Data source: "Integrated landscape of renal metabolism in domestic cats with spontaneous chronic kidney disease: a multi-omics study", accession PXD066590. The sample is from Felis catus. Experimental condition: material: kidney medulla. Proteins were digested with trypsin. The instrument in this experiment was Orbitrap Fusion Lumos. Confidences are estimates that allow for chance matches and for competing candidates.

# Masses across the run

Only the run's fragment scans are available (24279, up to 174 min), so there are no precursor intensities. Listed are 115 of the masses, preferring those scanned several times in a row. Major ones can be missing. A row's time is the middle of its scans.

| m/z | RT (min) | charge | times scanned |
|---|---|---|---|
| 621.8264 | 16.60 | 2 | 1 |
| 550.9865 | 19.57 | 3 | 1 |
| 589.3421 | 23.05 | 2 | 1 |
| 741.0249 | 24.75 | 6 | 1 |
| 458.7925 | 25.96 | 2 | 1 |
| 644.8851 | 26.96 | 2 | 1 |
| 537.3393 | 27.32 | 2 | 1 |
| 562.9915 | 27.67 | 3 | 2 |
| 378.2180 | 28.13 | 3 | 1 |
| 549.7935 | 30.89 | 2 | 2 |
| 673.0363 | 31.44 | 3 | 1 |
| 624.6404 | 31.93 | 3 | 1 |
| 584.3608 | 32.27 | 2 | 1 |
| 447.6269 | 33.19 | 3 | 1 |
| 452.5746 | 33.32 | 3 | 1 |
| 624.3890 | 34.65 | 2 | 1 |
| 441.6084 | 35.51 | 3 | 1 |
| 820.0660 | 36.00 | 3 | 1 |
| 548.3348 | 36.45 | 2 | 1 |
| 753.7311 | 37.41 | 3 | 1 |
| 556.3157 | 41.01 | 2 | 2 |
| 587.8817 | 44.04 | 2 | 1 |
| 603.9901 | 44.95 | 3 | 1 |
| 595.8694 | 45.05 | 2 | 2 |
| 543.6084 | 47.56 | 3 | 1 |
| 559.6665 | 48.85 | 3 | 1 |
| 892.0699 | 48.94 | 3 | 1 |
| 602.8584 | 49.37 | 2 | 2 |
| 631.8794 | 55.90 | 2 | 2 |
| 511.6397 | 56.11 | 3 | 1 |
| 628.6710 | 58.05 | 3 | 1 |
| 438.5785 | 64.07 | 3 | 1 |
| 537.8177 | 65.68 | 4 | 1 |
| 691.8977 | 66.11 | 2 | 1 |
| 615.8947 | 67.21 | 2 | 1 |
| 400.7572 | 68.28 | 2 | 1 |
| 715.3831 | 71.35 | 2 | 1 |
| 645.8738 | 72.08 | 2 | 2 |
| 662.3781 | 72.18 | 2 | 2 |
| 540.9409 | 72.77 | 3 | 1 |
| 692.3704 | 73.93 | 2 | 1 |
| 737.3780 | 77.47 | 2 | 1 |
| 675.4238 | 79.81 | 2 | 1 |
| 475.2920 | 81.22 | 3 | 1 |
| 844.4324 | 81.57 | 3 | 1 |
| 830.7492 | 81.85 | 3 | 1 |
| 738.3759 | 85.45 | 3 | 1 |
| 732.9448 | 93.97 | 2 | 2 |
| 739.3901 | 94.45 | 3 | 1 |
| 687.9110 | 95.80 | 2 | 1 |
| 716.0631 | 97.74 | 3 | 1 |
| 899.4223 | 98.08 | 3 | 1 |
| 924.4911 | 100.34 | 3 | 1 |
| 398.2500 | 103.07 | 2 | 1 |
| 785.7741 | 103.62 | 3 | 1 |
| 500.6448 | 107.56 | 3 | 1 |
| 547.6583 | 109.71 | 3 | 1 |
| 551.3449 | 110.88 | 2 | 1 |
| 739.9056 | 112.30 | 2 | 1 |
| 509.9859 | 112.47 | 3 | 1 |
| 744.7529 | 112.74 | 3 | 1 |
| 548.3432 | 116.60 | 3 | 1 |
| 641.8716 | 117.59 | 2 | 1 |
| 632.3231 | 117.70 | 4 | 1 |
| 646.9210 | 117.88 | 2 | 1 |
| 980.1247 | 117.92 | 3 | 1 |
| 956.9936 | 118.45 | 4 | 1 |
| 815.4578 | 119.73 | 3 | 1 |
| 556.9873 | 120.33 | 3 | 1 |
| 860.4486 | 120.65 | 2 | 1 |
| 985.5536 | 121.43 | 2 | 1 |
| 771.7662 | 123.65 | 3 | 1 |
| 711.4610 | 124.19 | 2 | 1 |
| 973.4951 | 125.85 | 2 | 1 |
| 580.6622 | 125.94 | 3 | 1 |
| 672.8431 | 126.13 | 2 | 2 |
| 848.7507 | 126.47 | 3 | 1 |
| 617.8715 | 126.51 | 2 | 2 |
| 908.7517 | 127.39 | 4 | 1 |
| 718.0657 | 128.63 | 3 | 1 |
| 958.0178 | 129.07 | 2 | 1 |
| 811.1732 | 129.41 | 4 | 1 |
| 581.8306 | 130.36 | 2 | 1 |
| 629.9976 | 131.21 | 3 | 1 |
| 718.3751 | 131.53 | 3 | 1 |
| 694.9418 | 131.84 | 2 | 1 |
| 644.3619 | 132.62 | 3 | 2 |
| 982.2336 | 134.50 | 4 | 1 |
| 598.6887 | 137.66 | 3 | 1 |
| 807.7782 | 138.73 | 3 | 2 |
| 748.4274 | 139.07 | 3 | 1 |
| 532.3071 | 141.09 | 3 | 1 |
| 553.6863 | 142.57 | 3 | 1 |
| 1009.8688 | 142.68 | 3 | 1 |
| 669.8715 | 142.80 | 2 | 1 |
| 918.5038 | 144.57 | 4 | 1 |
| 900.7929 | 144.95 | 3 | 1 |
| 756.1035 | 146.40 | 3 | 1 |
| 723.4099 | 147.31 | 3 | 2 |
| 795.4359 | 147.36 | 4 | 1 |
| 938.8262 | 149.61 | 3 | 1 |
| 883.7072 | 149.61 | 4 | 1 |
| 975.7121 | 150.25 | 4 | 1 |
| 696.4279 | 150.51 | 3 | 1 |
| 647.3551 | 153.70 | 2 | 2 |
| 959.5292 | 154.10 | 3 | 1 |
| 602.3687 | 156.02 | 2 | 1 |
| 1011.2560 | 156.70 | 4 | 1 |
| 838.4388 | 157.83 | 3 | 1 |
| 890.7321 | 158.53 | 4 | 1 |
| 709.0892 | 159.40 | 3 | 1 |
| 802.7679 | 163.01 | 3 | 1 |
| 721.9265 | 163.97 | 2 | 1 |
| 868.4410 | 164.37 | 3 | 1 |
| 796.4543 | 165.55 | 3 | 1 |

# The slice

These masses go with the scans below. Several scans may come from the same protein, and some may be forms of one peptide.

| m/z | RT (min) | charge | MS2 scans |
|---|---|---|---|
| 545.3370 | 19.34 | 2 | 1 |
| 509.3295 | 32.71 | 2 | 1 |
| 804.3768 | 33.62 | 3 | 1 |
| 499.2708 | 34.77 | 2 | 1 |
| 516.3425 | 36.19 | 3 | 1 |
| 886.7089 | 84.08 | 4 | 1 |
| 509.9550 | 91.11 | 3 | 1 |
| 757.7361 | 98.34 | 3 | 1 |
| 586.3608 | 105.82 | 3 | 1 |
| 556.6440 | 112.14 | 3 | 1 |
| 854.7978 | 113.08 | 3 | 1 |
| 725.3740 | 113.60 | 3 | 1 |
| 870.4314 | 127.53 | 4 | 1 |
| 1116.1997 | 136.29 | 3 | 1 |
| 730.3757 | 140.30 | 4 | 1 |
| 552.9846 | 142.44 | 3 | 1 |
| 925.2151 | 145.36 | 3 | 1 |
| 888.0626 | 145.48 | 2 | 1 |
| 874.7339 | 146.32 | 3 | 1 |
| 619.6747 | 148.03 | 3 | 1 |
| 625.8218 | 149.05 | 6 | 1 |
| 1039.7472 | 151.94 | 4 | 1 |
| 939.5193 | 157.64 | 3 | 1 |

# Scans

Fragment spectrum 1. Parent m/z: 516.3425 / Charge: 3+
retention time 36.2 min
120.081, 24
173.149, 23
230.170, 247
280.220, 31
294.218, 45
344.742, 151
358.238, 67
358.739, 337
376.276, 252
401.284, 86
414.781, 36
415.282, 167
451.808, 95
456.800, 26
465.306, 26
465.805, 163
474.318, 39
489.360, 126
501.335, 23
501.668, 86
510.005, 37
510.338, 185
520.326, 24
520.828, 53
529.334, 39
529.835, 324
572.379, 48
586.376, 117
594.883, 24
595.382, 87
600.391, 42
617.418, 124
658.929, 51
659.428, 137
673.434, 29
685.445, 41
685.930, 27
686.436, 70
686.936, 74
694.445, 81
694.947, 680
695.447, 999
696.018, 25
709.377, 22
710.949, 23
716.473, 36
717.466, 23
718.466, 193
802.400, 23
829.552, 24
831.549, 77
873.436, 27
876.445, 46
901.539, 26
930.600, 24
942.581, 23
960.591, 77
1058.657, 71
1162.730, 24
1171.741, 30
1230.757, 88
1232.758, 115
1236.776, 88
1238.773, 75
First choice: [TMT6plex]-K[TMT6plex]ELTQIK[TMT6plex] 99%
Source protein: RRM domain-containing protein (HNRNPC, A0ABI7XH28)
Fragment assignments:
m/z 230.17: cleaved tag
m/z 294.22: b1(2+)
m/z 358.74: b2(2+)
m/z 376.28: y1
m/z 415.28: b3(2+)
m/z 456.80: b4-H2O(2+)
m/z 465.81: b4(2+)
m/z 489.36: y2
m/z 510.34: p-H2O(3+)
m/z 520.83: b5-H2O(2+)
m/z 529.84: b5(2+)
m/z 586.38: b6(2+)
m/z 600.39: y3-NH3
m/z 617.42: y3
m/z 716.47: b2
m/z 718.47: y4
m/z 829.55: b3
m/z 831.55: y5
m/z 930.60: b4
m/z 942.58: y6-H2O
m/z 960.59: y6
m/z 1058.66: b5
m/z 1171.74: b6

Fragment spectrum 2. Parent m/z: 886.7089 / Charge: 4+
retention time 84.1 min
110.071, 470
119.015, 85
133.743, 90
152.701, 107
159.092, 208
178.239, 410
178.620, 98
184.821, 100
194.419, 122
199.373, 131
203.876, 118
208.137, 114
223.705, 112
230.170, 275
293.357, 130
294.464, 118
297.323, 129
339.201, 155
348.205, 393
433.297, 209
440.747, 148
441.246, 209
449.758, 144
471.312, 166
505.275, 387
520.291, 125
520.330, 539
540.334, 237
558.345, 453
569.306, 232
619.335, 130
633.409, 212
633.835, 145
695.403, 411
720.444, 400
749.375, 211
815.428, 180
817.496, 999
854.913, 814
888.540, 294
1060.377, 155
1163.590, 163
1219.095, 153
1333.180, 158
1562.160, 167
First choice: [TMT6plex]-AAVSHWQQQSYLDSGIHSGATTTAPSLSGK[TMT6plex] 90%
Source protein: Catenin beta 1 (CTNNB1, A0ABI7WMP4)
Fragment assignments:
m/z 110.07: imm. H
m/z 159.09: imm. W
m/z 230.17: cleaved tag
m/z 339.20: b5-H2O(2+)
m/z 348.21: b5(2+)
m/z 433.30: y2
m/z 441.25: b6(2+)
m/z 471.31: b3
m/z 505.28: b7(2+)
m/z 520.33: y3
m/z 540.33: b4-H2O
m/z 558.35: b4
m/z 569.31: b8(2+)
m/z 633.41: y4
m/z 695.40: b5
m/z 720.44: y5
m/z 749.38: b11-H2O(2+)
m/z 817.50: y6
m/z 888.54: y7
m/z 1219.10: b21-NH3(2+)

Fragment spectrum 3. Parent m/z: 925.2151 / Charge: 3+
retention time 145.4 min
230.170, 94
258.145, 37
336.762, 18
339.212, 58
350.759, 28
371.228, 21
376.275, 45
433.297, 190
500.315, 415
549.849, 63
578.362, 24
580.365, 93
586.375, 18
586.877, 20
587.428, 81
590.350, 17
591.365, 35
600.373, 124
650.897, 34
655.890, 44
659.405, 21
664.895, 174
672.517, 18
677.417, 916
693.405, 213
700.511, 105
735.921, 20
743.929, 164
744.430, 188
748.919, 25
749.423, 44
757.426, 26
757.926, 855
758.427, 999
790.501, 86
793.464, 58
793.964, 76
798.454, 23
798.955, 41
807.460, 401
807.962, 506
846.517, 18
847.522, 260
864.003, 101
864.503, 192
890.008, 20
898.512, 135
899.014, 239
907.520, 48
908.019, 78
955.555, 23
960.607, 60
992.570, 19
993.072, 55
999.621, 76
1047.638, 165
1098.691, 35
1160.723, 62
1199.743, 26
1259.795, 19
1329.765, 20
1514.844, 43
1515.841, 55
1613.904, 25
First choice: [TMT6plex]-K[TMT6plex]LPSDVTEGEVISLGLPFGK[TMT6plex] 99%
Source protein: Polypyrimidine tract-binding protein 1 (PTBP1, A0ABI8A5M5)
Fragment assignments:
m/z 230.17: cleaved tag
m/z 258.15: SLG internal
m/z 339.21: y4(2+)
m/z 350.76: b2(2+)
m/z 371.23: ISLG internal
m/z 376.28: y1
m/z 433.30: y2
m/z 500.32: b5(2+)
m/z 549.85: b6(2+)
m/z 580.37: y3
m/z 587.43: b1
m/z 591.37: b7-H2O(2+)
m/z 600.37: b7(2+)
m/z 655.89: b8-H2O(2+)
m/z 659.41: y4-H2O
m/z 664.90: b8(2+)
m/z 672.52: a2
m/z 677.42: y4
m/z 693.41: b9(2+)
m/z 700.51: b2
m/z 748.92: b10-H2O(2+)
m/z 749.42: b10-H2O(2+) M+1
m/z 757.93: b10(2+)
m/z 758.43: b10(2+) M+1
m/z 790.50: y5
m/z 798.45: b11-H2O(2+)
m/z 798.96: b11-H2O(2+) M+1
m/z 807.46: b11(2+)
m/z 807.96: b11(2+) M+1
m/z 847.52: y6
m/z 864.00: b12(2+)
m/z 864.50: b12(2+) M+1
m/z 898.51: b13-H2O(2+)
m/z 899.01: b13-H2O(2+) M+1
m/z 907.52: b13(2+)
m/z 908.02: b13(2+) M+1
m/z 955.56: b14-NH3(2+)
m/z 960.61: y7
m/z 992.57: b15(2+)
m/z 999.62: b5
m/z 1047.64: y8
m/z 1098.69: b6
m/z 1160.72: y9
m/z 1199.74: b7
m/z 1259.80: y10
m/z 1514.84: b10
m/z 1515.84: b10 M+1
m/z 1613.90: b11

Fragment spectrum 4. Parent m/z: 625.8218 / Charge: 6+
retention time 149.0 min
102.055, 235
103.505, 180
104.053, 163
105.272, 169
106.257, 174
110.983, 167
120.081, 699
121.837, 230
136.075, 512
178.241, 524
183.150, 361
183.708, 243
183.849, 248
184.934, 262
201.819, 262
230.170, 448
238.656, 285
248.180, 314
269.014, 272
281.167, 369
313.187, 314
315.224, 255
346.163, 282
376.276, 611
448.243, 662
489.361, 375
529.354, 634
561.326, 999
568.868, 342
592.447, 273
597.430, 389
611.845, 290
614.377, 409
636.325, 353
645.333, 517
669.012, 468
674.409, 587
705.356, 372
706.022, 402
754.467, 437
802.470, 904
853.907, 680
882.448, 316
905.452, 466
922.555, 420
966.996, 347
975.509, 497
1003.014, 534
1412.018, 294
First choice: [TMT6plex]-M[Oxidation]ALIQMGSVEEAIQALIDLHNHDLGENHHLR 60%
Source protein: Polypyrimidine tract-binding protein 1 (PTBP1, A0ABI8A5M5), if the peptide is right
Fragment assignments:
m/z 102.06: imm. E
m/z 104.05: imm. M
m/z 230.17: cleaved tag
m/z 313.19: AIQ internal
m/z 448.24: b2
m/z 561.33: b3
m/z 674.41: b4
m/z 802.47: b5
m/z 853.91: y14(2+)
m/z 967.00: y16(2+)
m/z 975.51: y8

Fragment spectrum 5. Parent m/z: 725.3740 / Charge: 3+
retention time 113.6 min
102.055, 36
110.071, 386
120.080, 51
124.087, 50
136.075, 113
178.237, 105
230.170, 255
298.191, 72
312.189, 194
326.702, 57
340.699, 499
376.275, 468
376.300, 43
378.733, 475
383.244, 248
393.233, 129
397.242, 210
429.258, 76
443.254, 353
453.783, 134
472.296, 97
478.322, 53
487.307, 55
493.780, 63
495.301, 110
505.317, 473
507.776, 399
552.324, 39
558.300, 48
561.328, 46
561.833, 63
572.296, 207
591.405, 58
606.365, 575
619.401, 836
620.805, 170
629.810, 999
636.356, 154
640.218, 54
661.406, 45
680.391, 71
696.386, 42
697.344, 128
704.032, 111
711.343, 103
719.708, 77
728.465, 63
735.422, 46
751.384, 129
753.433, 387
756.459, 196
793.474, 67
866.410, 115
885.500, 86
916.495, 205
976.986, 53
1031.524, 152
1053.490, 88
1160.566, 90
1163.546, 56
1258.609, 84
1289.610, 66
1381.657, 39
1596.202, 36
First choice: [TMT6plex]-YLLHEEEDYFTEK[TMT6plex] 99%
Source protein: Dihydroxyacetone phosphate acyltransferase (GNPAT, A0ABI7XL19)
Fragment assignments:
m/z 102.06: imm. E
m/z 110.07: imm. H
m/z 120.08: imm. F
m/z 136.08: imm. Y
m/z 230.17: cleaved tag
m/z 376.28: y1
m/z 378.73: b4(2+)
m/z 393.23: b1
m/z 443.25: b5(2+)
m/z 478.32: a2
m/z 487.31: y2-H2O
m/z 505.32: y2
m/z 507.78: b6(2+)
m/z 572.30: b7(2+)
m/z 591.41: a3
m/z 606.37: y3
m/z 619.40: b3
m/z 620.81: b8-H2O(2+)
m/z 629.81: b8(2+)
m/z 711.34: b9(2+)
m/z 728.47: a4
m/z 735.42: y4-H2O
m/z 753.43: y4
m/z 756.46: b4
m/z 885.50: b5
m/z 916.50: y5
m/z 1031.52: y6
m/z 1160.57: y7
m/z 1258.61: b8
m/z 1289.61: y8

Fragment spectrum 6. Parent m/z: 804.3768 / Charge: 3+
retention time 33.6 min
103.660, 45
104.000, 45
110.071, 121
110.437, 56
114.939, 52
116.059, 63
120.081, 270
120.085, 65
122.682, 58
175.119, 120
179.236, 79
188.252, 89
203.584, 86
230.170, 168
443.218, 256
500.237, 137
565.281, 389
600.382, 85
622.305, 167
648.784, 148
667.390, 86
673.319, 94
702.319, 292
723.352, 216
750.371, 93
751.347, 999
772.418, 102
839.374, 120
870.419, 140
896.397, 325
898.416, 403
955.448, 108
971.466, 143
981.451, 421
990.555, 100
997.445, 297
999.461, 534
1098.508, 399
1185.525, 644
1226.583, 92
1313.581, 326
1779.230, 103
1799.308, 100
First choice: [TMT6plex]-YGDGEFTVQSTTGHC[Carbamidomethyl]VHMR 99%
Source protein: RRM domain-containing protein (HNRNPF, A0ABI7WIR5)
Fragment assignments:
m/z 110.07: imm. H
m/z 120.08: imm. F
m/z 175.12: y1
m/z 230.17: cleaved tag
m/z 443.22: y3
m/z 565.28: b3
m/z 622.31: b4
m/z 648.78: y11-NH3(2+)
m/z 702.32: y5
m/z 723.35: a5
m/z 751.35: b5
m/z 839.37: y6
m/z 870.42: a6
m/z 896.40: y7
m/z 898.42: b6
m/z 971.47: a7
m/z 997.45: y8
m/z 999.46: b7
m/z 1185.53: y10
m/z 1226.58: b9
m/z 1313.58: y11

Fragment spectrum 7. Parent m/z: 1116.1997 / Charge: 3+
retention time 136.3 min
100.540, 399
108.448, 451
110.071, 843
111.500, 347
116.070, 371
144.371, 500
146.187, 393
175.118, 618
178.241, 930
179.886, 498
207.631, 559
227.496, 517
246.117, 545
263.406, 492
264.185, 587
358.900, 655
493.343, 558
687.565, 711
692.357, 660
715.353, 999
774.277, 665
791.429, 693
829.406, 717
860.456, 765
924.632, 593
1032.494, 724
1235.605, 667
First choice: unidentified

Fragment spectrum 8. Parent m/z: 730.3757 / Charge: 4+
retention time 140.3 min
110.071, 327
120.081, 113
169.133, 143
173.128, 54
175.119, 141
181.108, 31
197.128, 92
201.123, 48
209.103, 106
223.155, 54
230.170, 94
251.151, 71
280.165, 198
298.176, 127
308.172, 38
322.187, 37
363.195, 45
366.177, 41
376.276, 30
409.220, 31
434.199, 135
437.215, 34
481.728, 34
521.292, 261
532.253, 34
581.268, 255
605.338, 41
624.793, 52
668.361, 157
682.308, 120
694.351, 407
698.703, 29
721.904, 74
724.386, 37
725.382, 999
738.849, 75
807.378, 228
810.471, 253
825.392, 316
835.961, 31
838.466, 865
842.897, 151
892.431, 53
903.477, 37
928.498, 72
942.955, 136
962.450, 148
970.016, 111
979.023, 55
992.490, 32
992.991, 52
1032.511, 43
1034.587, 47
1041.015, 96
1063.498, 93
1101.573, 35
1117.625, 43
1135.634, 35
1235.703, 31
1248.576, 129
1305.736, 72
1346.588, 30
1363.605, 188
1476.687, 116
First choice: [TMT6plex]-YGAFGLPVTVAHLDGQTHMLFGSDR 99%
Source protein: DSBA-like thioredoxin domain-containing protein (GSTK1, A0ABI7Y9V5)
Fragment assignments:
m/z 110.07: imm. H
m/z 120.08: imm. F
m/z 169.13: PV-CO internal
m/z 173.13: VT-CO internal
m/z 175.12: y1
m/z 181.11: AH-CO internal
m/z 197.13: PV internal
m/z 201.12: VT internal
m/z 209.10: AH internal
m/z 223.16: HL-CO internal
m/z 230.17: cleaved tag
m/z 251.15: HL internal
m/z 280.17: PVT-H2O internal
m/z 298.18: PVT internal
m/z 308.17: VAH internal
m/z 322.19: AHL internal
m/z 366.18: HLD internal
m/z 409.22: TVAH internal
m/z 434.20: y4
m/z 437.22: AHLD internal
m/z 481.73: y8(2+)
m/z 521.29: b3
m/z 532.25: y9(2+)
m/z 581.27: y5
m/z 605.34: PVTVAH internal
m/z 624.79: y11(2+)
m/z 668.36: b4
m/z 682.31: y12(2+)
m/z 694.35: y6
m/z 698.70: b18(3+)
m/z 721.90: b12(2+)
m/z 725.38: b5
m/z 738.85: y13(2+)
m/z 807.38: y14(2+)
m/z 810.47: a6
m/z 825.39: y7
m/z 835.96: b14(2+)
m/z 838.47: b6
m/z 842.90: y15(2+)
m/z 892.43: y16(2+)
m/z 928.50: b16(2+)
m/z 942.96: y17(2+)
m/z 962.45: y8
m/z 970.02: b17-H2O(2+)
m/z 979.02: b17(2+)
m/z 992.49: y18(2+)
m/z 992.99: y18(2+) M+1
m/z 1032.51: y19-NH3(2+)
m/z 1034.59: b8
m/z 1041.02: y19(2+)
m/z 1063.50: y9
m/z 1117.63: b9-H2O
m/z 1135.63: b9
m/z 1248.58: y11
m/z 1305.74: b11
m/z 1346.59: y12-NH3
m/z 1363.61: y12
m/z 1476.69: y13

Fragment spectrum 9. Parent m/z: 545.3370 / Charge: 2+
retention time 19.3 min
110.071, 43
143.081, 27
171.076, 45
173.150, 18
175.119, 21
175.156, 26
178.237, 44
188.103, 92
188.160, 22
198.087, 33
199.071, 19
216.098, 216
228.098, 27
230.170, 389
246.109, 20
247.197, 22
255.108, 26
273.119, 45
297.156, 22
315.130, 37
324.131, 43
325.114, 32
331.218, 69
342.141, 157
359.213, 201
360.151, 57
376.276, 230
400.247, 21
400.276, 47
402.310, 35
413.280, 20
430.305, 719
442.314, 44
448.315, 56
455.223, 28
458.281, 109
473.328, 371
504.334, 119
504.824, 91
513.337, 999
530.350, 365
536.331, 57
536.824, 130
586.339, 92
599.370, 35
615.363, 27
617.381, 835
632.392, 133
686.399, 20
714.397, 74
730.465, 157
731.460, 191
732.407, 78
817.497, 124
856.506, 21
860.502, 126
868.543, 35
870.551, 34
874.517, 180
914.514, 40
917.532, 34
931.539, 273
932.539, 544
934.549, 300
First choice: [TMT6plex]-TAASGPK[TMT6plex] 55%
Source protein: Kinesin-like protein (KIF25, A0ABI7ZWM2), if the peptide is right
Fragment assignments:
m/z 198.09: ASG-H2O internal
m/z 216.10: ASG internal
m/z 230.17: cleaved tag
m/z 331.22: b1
m/z 376.28: y1
m/z 473.33: y2
m/z 530.35: y3
m/z 536.33: p-H2O(2+)
m/z 536.82: p-NH3(2+)
m/z 599.37: y4-H2O
m/z 617.38: y4
m/z 686.40: a6
m/z 714.40: b6

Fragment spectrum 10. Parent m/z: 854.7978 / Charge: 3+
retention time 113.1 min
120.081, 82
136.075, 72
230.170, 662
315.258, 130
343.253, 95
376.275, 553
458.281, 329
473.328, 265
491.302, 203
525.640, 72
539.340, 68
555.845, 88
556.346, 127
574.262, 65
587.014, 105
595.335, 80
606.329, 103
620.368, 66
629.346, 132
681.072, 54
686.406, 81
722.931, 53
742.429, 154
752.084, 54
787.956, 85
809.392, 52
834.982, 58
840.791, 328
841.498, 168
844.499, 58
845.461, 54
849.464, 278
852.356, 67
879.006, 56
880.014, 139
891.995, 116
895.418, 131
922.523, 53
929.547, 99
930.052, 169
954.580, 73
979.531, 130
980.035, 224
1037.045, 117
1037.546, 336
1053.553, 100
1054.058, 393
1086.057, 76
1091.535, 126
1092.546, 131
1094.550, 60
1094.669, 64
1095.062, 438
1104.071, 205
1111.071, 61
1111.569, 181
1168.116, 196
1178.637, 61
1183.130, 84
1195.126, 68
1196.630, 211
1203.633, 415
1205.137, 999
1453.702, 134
First choice: [TMT6plex]-IDGNLVIRPYTPVSSDDDK[TMT6plex] 99%
Source protein: NADH-cytochrome b5 reductase (CYB5R3, A0A1W7GKK0)
Fragment assignments:
m/z 136.08: imm. Y
m/z 230.17: cleaved tag
m/z 315.26: a1
m/z 343.25: b1
m/z 376.28: y1
m/z 458.28: b2
m/z 491.30: y2
m/z 555.85: b8(2+)
m/z 606.33: y3
m/z 629.35: b4
m/z 742.43: b5
m/z 841.50: b6
m/z 895.42: y6
m/z 954.58: b7
m/z 1091.54: y8
m/z 1092.55: y8 M+1

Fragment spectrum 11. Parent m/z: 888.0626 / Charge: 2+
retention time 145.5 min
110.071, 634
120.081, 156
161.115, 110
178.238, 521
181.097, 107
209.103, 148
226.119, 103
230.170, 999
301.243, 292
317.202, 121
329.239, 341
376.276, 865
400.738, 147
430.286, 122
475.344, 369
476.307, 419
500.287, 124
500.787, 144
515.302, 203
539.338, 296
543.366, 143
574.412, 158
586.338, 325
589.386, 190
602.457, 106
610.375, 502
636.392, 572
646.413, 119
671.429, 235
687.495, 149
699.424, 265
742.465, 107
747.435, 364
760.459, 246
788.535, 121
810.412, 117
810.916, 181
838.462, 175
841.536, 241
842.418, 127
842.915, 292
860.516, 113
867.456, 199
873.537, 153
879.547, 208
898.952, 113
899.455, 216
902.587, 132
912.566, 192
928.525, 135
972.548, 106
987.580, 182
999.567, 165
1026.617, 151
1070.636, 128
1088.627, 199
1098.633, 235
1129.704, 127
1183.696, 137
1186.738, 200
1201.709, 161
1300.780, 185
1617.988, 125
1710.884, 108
First choice: [TMT6plex]-VFIGNLNTLVVK[TMT6plex] 99%
Source protein: RRM domain-containing protein (HNRNPC, A0ABI7XH28)
Fragment assignments:
m/z 120.08: imm. F
m/z 230.17: cleaved tag
m/z 301.24: a1
m/z 329.24: b1
m/z 376.28: y1
m/z 475.34: y2
m/z 476.31: b2
m/z 574.41: y3
m/z 589.39: b3
m/z 646.41: b4
m/z 687.50: y4
m/z 760.46: b5
m/z 788.54: y5
m/z 873.54: b6
m/z 879.55: p-NH3(2+)
m/z 902.59: y6
m/z 987.58: b7
m/z 1088.63: b8
m/z 1129.70: y8
m/z 1183.70: b9-H2O
m/z 1186.74: y9
m/z 1201.71: b9
m/z 1300.78: b10
Another precursor seems to contribute: [TMT6plex]-VADALTQAVAHM[Oxidation]DDLPTAM[Oxidation]SALSDLHAYK[TMT6plex] (4+, m/z 887.21): b3 515.30, y2 539.34, b4 586.34, y3 610.38, b5 699.42, y4 747.44, y5 860.52, b7 928.53, b8 999.57, b9 1098.63

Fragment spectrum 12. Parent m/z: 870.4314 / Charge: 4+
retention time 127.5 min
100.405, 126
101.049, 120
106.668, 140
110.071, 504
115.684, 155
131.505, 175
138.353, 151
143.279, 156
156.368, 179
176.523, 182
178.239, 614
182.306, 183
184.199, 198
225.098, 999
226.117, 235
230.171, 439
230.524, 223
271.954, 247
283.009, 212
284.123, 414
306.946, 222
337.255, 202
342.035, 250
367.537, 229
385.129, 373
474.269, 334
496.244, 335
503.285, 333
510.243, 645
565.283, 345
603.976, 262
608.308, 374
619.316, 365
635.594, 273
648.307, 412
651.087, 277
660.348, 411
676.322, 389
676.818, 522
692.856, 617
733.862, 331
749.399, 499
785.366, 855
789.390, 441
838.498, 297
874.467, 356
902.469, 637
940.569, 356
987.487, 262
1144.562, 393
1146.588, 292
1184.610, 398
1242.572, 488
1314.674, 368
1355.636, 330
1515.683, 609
First choice: [TMT6plex]-C[Carbamidomethyl]LNNQQLHFLHIGSC[Carbamidomethyl]QDGPQLEWGLER 90%
Source protein: Complement component C6 (C6, A0ABI7YTL9)
Fragment assignments:
m/z 110.07: imm. H
m/z 230.17: cleaved tag
m/z 474.27: y4
m/z 503.29: b2
m/z 619.32: b8(2+)
m/z 660.35: y5
m/z 692.86: b9(2+)
m/z 749.40: b10(2+)
m/z 785.37: y13-H2O(2+)
m/z 789.39: y6
m/z 874.47: b12(2+)
m/z 902.47: y7
m/z 987.49: b6
m/z 1184.61: y10

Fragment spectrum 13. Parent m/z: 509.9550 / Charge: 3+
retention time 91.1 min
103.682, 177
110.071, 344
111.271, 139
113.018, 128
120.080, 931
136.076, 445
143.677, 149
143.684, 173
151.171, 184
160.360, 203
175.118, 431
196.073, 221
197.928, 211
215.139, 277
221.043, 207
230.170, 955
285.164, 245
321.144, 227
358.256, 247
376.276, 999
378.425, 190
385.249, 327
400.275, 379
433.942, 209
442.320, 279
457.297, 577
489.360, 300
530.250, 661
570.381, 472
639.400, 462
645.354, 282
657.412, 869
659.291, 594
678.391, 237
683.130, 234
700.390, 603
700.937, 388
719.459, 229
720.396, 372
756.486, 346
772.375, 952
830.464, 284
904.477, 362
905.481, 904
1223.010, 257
First choice: [TMT6plex]-GIGISVLEMSHR 99%
Source protein: Phosphoserine aminotransferase (PSAT1, A0ABI7Y154)
Fragment assignments:
m/z 110.07: imm. H
m/z 175.12: y1
m/z 230.17: cleaved tag
m/z 321.14: y5-H2O(2+)
m/z 400.28: b2
m/z 457.30: b3
m/z 530.25: y4
m/z 570.38: b4
m/z 639.40: b5-H2O
m/z 657.41: b5
m/z 659.29: y5
m/z 756.49: b6
m/z 772.38: y6

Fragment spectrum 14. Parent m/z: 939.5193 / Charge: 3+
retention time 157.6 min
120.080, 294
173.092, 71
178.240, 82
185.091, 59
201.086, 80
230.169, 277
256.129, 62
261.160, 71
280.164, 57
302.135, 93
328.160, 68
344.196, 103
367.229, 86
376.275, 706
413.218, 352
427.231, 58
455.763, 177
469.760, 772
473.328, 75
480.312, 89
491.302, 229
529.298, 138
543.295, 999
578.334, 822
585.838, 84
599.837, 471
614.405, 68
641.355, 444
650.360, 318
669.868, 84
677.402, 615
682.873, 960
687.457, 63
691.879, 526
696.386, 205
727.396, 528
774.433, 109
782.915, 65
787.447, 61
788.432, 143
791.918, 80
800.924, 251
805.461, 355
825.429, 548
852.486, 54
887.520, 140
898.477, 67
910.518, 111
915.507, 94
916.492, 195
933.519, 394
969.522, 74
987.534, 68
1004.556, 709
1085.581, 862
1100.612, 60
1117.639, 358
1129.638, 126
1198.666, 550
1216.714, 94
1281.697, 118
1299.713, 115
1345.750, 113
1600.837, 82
First choice: [TMT6plex]-HITDEIFLTTAEVIAQQVSDK[TMT6plex] 99%
Source protein: Malic enzyme (ME1, A0ABI7X4M8)
Fragment assignments:
m/z 120.08: imm. F
m/z 173.09: TA internal
m/z 201.09: AE internal
m/z 230.17: cleaved tag
m/z 261.16: IF internal
m/z 302.14: TAE internal
m/z 328.16: AQQ internal
m/z 367.23: b1
m/z 376.28: y1
m/z 413.22: b5(2+)
m/z 427.23: AQQV internal
m/z 469.76: b6(2+)
m/z 480.31: b2
m/z 491.30: y2
m/z 543.30: b7(2+)
m/z 578.33: y3
m/z 599.84: b8(2+)
m/z 641.36: b9-H2O(2+)
m/z 650.36: b9(2+)
m/z 677.40: y4
m/z 691.88: b10-H2O(2+)
m/z 696.39: b4
m/z 727.40: b11-H2O(2+)
m/z 787.45: y5-H2O
m/z 788.43: y5-NH3
m/z 791.92: b12-H2O(2+)
m/z 800.92: b12(2+)
m/z 805.46: y5
m/z 825.43: b5
m/z 915.51: y6-H2O
m/z 916.49: y6-NH3
m/z 933.52: y6
m/z 987.53: y7-NH3
m/z 1004.56: y7
m/z 1085.58: b7
m/z 1100.61: y8-NH3
m/z 1117.64: y8
m/z 1198.67: b8
m/z 1216.71: y9
m/z 1281.70: b9-H2O
m/z 1299.71: b9
m/z 1345.75: y10
m/z 1600.84: b12

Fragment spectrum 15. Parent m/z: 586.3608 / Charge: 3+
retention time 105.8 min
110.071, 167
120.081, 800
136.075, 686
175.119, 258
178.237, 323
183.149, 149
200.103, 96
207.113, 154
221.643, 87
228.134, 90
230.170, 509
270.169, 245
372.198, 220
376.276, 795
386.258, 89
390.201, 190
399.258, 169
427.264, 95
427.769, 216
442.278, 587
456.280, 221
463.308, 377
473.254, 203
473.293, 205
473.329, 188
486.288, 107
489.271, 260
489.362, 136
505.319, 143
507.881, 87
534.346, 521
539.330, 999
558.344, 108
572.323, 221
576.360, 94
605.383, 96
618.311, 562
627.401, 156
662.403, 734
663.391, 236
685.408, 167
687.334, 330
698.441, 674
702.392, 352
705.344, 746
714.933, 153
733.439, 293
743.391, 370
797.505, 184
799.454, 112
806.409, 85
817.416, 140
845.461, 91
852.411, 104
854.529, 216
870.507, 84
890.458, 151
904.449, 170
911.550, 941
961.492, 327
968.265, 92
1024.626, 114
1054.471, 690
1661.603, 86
First choice: [TMT6plex]-ALVGGAVGGLAGAASK[TMT6plex] 99%
Source protein: Vacuolar protein sorting 13 homolog A (VPS13A, A0ABI7YWS2)
Fragment assignments:
m/z 200.10: AGA internal
m/z 228.13: GAV internal
m/z 230.17: cleaved tag
m/z 376.28: y1
m/z 463.31: y2
m/z 534.35: y3
m/z 605.38: y4
m/z 627.40: b5
m/z 662.40: y5
m/z 663.39: y14-H2O(2+)
m/z 698.44: b6
m/z 733.44: y6
m/z 797.51: b7
m/z 854.53: b8
m/z 911.55: b9
m/z 1024.63: b10

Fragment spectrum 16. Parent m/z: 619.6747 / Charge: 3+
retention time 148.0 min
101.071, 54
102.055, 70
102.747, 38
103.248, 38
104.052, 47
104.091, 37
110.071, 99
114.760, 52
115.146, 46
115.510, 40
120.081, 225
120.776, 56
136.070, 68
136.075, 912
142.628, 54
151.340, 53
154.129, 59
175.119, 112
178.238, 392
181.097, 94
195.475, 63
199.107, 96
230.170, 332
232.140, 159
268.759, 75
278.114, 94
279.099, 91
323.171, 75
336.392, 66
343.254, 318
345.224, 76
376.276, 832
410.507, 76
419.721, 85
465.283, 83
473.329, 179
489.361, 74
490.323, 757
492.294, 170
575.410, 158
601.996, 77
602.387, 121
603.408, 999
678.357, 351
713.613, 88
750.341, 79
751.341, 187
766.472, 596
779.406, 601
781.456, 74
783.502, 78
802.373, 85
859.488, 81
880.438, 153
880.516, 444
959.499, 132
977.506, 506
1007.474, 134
First choice: [TMT6plex]-LFIYNPTTGEFLGR 99%
Source protein: Sodium/potassium-transporting ATPase subunit beta-3 (FGF2, A0ABI7XL41)
Fragment assignments:
m/z 102.06: imm. E
m/z 120.08: imm. F
m/z 136.08: imm. Y
m/z 175.12: y1
m/z 181.10: PT-H2O internal
m/z 199.11: PT internal
m/z 230.17: cleaved tag
m/z 232.14: y2
m/z 278.11: YN internal
m/z 343.25: b1
m/z 345.22: y3
m/z 490.32: b2
m/z 492.29: y4
m/z 575.41: a3
m/z 603.41: b3
m/z 678.36: y6
m/z 766.47: b4
m/z 779.41: y7
m/z 880.52: b5
m/z 959.50: y9-H2O
m/z 977.51: y9

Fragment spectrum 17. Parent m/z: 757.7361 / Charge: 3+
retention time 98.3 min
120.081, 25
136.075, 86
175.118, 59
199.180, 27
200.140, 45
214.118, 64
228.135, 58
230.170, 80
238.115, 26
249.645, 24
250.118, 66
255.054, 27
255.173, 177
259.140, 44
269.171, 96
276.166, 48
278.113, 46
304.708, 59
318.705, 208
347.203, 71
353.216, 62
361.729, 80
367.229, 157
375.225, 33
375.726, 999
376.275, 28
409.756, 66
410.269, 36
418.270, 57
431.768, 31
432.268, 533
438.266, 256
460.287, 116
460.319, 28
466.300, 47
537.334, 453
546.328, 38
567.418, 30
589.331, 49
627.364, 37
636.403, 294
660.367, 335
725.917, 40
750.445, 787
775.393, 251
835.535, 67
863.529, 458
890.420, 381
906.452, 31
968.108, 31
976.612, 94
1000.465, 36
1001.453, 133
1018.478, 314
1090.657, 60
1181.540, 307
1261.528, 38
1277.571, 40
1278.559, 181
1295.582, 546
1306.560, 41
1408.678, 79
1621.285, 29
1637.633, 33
First choice: [TMT6plex]-HAVVNLINYQDDAELATR 99%
Source protein: Catenin beta 1 (CTNNB1, A0ABI7WMP4)
Fragment assignments:
m/z 136.08: imm. Y
m/z 175.12: y1
m/z 200.14: NL-CO internal
m/z 214.12: VN internal
m/z 228.14: NL internal
m/z 230.17: cleaved tag
m/z 250.12: NY-CO internal
m/z 259.14: y2-NH3
m/z 269.17: b3(2+)
m/z 276.17: y2
m/z 278.11: NY internal
m/z 318.71: b4(2+)
m/z 347.20: y3
m/z 367.23: b1
m/z 375.73: b5(2+)
m/z 410.27: a2
m/z 432.27: b6(2+)
m/z 438.27: b2
m/z 460.29: y4
m/z 537.33: b3
m/z 589.33: y5
m/z 627.36: b9(2+)
m/z 636.40: b4
m/z 660.37: y6
m/z 750.45: b5
m/z 775.39: y7
m/z 835.54: a6
m/z 863.53: b6
m/z 890.42: y8
m/z 906.45: b14(2+)
m/z 976.61: b7
m/z 1000.47: y9-H2O
m/z 1001.45: y9-NH3
m/z 1018.48: y9
m/z 1090.66: b8
m/z 1181.54: y10
m/z 1277.57: y11-H2O
m/z 1278.56: y11-NH3
m/z 1295.58: y11
m/z 1408.68: y12

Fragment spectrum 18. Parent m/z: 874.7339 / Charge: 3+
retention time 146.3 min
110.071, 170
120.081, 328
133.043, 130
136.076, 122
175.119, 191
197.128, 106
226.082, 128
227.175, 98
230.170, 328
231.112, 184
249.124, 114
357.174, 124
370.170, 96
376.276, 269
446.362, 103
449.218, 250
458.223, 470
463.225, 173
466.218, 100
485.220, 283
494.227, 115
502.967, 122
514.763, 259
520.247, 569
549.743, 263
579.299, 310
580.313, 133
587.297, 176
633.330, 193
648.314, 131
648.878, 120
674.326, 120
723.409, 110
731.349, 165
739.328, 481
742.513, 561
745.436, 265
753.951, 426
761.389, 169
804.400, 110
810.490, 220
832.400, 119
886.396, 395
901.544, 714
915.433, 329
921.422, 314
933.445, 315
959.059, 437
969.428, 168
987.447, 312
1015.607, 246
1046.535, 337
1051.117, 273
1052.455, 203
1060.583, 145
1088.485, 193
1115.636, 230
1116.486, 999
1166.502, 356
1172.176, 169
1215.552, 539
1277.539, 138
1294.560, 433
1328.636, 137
First choice: [TMT6plex]-EGYC[Carbamidomethyl]FTEVLQNMC[Carbamidomethyl]QIGSSNR 99%
Source protein: Fibrillin 1 (FBN1, A0ABI7XLN5)
Fragment assignments:
m/z 120.08: imm. F
m/z 133.04: imm. C(cam)
m/z 136.08: imm. Y
m/z 175.12: y1
m/z 230.17: cleaved tag
m/z 231.11: FT-H2O internal
m/z 249.12: FT internal
m/z 463.23: y4
m/z 520.25: y5
m/z 579.30: b3
m/z 633.33: y6
m/z 739.33: b4
m/z 761.39: y7
m/z 886.40: b5
m/z 921.42: y8
m/z 969.43: b6-H2O
m/z 987.45: b6
m/z 1052.46: y9
m/z 1088.49: a7
m/z 1116.49: b7
m/z 1166.50: y10
m/z 1215.55: b8
m/z 1277.54: y11-NH3
m/z 1294.56: y11
m/z 1328.64: b9

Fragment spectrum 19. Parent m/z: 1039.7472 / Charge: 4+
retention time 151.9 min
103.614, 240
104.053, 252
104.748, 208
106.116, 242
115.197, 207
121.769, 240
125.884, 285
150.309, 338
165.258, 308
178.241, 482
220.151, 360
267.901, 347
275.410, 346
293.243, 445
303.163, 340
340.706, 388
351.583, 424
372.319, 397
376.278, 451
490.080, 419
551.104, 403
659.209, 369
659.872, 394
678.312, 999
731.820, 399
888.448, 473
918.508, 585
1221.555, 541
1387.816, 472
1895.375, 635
First choice: [TMT6plex]-MGEMPLMDSILC[Carbamidomethyl]DGLTDAFHNYHM[Oxidation]GITAENVAK[TMT6plex] 55%
Source protein: Acetyl-CoA acetyltransferase 2 (HMGCLL1, A0ABI7Z4M2), if the peptide is right
Fragment assignments:
m/z 104.05: imm. M
m/z 376.28: y1
m/z 678.31: b4
m/z 888.45: b6
m/z 1221.56: b9

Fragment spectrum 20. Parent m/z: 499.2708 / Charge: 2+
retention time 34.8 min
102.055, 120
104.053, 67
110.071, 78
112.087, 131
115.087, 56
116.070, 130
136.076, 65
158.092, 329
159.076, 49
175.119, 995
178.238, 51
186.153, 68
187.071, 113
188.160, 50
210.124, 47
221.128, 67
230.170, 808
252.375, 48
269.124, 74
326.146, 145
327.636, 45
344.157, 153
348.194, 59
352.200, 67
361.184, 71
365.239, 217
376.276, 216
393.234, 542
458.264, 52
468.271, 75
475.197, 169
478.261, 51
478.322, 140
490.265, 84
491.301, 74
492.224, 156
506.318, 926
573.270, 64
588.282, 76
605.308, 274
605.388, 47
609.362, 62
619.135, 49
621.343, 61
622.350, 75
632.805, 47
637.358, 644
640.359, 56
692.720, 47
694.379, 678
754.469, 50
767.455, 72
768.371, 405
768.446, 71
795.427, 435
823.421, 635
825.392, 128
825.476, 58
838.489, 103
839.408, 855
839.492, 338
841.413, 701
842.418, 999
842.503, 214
First choice: none found

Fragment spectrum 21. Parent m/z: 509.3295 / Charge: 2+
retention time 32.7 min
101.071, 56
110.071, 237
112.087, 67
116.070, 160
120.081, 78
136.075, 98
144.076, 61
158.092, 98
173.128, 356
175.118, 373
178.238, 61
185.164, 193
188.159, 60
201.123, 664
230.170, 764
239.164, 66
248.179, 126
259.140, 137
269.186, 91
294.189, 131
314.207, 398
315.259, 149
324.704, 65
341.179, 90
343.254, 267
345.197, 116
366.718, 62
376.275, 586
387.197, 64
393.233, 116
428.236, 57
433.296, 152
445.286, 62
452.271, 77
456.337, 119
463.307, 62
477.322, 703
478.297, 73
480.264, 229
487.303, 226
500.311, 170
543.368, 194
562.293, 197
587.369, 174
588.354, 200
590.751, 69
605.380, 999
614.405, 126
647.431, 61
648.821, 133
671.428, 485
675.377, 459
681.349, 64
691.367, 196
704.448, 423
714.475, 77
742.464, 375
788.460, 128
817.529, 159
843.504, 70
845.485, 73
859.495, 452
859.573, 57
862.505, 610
First choice: no peptide assigned

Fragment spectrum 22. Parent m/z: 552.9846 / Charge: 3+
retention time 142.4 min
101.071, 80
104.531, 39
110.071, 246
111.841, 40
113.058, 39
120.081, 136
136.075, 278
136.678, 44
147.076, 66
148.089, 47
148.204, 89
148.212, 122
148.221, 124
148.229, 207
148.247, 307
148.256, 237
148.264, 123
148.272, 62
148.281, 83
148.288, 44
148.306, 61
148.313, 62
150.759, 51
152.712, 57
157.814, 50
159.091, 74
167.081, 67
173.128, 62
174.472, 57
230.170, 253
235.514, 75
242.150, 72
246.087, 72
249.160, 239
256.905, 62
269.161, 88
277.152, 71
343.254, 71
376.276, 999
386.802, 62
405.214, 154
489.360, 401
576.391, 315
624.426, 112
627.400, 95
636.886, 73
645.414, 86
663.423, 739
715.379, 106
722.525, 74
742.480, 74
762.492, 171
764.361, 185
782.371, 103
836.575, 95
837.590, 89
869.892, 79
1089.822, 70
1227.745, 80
First choice: YIQFETLVSSIK[TMT6plex] 99%
Source protein: Flavin-containing monooxygenase (LOC101086441, A0ABI7WA93)
Fragment assignments:
m/z 101.07: imm. Q
m/z 120.08: imm. F
m/z 136.08: imm. Y
m/z 230.17: cleaved tag
m/z 242.15: IQ internal
m/z 249.16: a2
m/z 277.15: b2
m/z 376.28: y1
m/z 405.21: b3
m/z 489.36: y2
m/z 576.39: y3
m/z 645.41: y4-H2O
m/z 663.42: y4
m/z 762.49: y5
m/z 764.36: b6-H2O
m/z 782.37: b6

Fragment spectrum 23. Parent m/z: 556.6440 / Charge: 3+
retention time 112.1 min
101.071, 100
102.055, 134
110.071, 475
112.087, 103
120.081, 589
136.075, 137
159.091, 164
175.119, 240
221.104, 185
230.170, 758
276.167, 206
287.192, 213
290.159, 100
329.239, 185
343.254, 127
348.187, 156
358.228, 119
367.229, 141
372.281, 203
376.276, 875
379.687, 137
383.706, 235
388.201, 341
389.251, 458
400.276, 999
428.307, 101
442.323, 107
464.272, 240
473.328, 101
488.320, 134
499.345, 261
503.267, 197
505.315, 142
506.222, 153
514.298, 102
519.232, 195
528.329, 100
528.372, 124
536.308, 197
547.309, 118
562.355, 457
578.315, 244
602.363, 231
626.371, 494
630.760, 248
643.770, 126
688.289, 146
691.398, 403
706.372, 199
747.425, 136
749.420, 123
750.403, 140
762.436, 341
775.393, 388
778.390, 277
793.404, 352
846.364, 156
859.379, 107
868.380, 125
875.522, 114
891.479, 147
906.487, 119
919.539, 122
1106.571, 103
First choice: [TMT6plex]-SFNQSLAEWK[TMT6plex] 99%
Source protein: Sodium/potassium-transporting ATPase subunit beta-3 (FGF2, A0ABI7XL41)
Fragment assignments:
m/z 101.07: imm. Q
m/z 102.06: imm. E
m/z 120.08: imm. F
m/z 159.09: imm. W
m/z 230.17: cleaved tag
m/z 376.28: y1
m/z 464.27: b2
m/z 562.36: y2
m/z 578.32: b3
m/z 691.40: y3
m/z 706.37: b4
m/z 762.44: y4
m/z 775.39: b5-H2O
m/z 793.40: b5
m/z 875.52: y5
m/z 906.49: b6
m/z 1106.57: b8

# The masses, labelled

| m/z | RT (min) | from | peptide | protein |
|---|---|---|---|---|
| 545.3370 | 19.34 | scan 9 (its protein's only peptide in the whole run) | [TMT6plex]-TAASGPK[TMT6plex] (uncertain) | KIF25, if the peptide is right (rests on one peptide) |
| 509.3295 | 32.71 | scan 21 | unknown | - |
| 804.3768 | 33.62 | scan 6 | [TMT6plex]-YGDGEFTVQSTTGHC[Carbamidomethyl]VHMR | HNRNPF |
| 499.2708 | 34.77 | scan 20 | unknown | - |
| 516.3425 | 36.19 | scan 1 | [TMT6plex]-K[TMT6plex]ELTQIK[TMT6plex] | HNRNPC |
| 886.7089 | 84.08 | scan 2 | [TMT6plex]-AAVSHWQQQSYLDSGIHSGATTTAPSLSGK[TMT6plex] | CTNNB1 |
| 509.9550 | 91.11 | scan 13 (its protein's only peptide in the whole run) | [TMT6plex]-GIGISVLEMSHR | PSAT1 (rests on one peptide) |
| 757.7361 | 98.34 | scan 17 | [TMT6plex]-HAVVNLINYQDDAELATR | CTNNB1 |
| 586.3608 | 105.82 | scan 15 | [TMT6plex]-ALVGGAVGGLAGAASK[TMT6plex] | VPS13A |
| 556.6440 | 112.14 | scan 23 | [TMT6plex]-SFNQSLAEWK[TMT6plex] | FGF2 |
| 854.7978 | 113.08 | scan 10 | [TMT6plex]-IDGNLVIRPYTPVSSDDDK[TMT6plex] | CYB5R3 |
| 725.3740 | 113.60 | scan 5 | [TMT6plex]-YLLHEEEDYFTEK[TMT6plex] | GNPAT |
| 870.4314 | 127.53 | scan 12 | [TMT6plex]-C[Carbamidomethyl]LNNQQLHFLHIGSC[Carbamidomethyl]QDGPQLEWGLER | Complement component C6 (A0ABI7YTL9) |
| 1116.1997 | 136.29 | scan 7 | unknown | - |
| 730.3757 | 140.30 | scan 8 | [TMT6plex]-YGAFGLPVTVAHLDGQTHMLFGSDR | GSTK1 |
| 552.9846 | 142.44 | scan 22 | YIQFETLVSSIK[TMT6plex] | Flavin-containing monooxygenase (A0ABI7WA93) |
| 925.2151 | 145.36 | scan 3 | [TMT6plex]-K[TMT6plex]LPSDVTEGEVISLGLPFGK[TMT6plex] | PTBP1 |
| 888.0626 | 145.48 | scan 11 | [TMT6plex]-VFIGNLNTLVVK[TMT6plex] | HNRNPC |
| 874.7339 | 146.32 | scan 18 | [TMT6plex]-EGYC[Carbamidomethyl]FTEVLQNMC[Carbamidomethyl]QIGSSNR | FBN1 |
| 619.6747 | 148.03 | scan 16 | [TMT6plex]-LFIYNPTTGEFLGR | FGF2 |
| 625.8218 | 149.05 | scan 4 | [TMT6plex]-M[Oxidation]ALIQMGSVEEAIQALIDLHNHDLGENHHLR (uncertain) | PTBP1, if the peptide is right |
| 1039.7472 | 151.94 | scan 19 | [TMT6plex]-MGEMPLMDSILC[Carbamidomethyl]DGLTDAFHNYHM[Oxidation]GITAENVAK[TMT6plex] (uncertain) | HMGCLL1, if the peptide is right |
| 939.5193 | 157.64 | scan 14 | [TMT6plex]-HITDEIFLTTAEVIAQQVSDK[TMT6plex] | ME1 |

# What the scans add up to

- Scans 1 and 11: 2 peptides of RRM domain-containing protein (HNRNPC, A0ABI7XH28). These scans cover residues 18-29 and 199-205 of its 306 residues.
- Scans 2 and 17: 2 peptides of Catenin beta 1 (CTNNB1, A0ABI7WMP4). These scans cover residues 20-49 and 136-153 of its 783 residues.
- Scans 16 and 23: 2 peptides of Sodium/potassium-transporting ATPase subunit beta-3 (FGF2, A0ABI7XL41). These scans cover residues 159-182 of its 431 residues.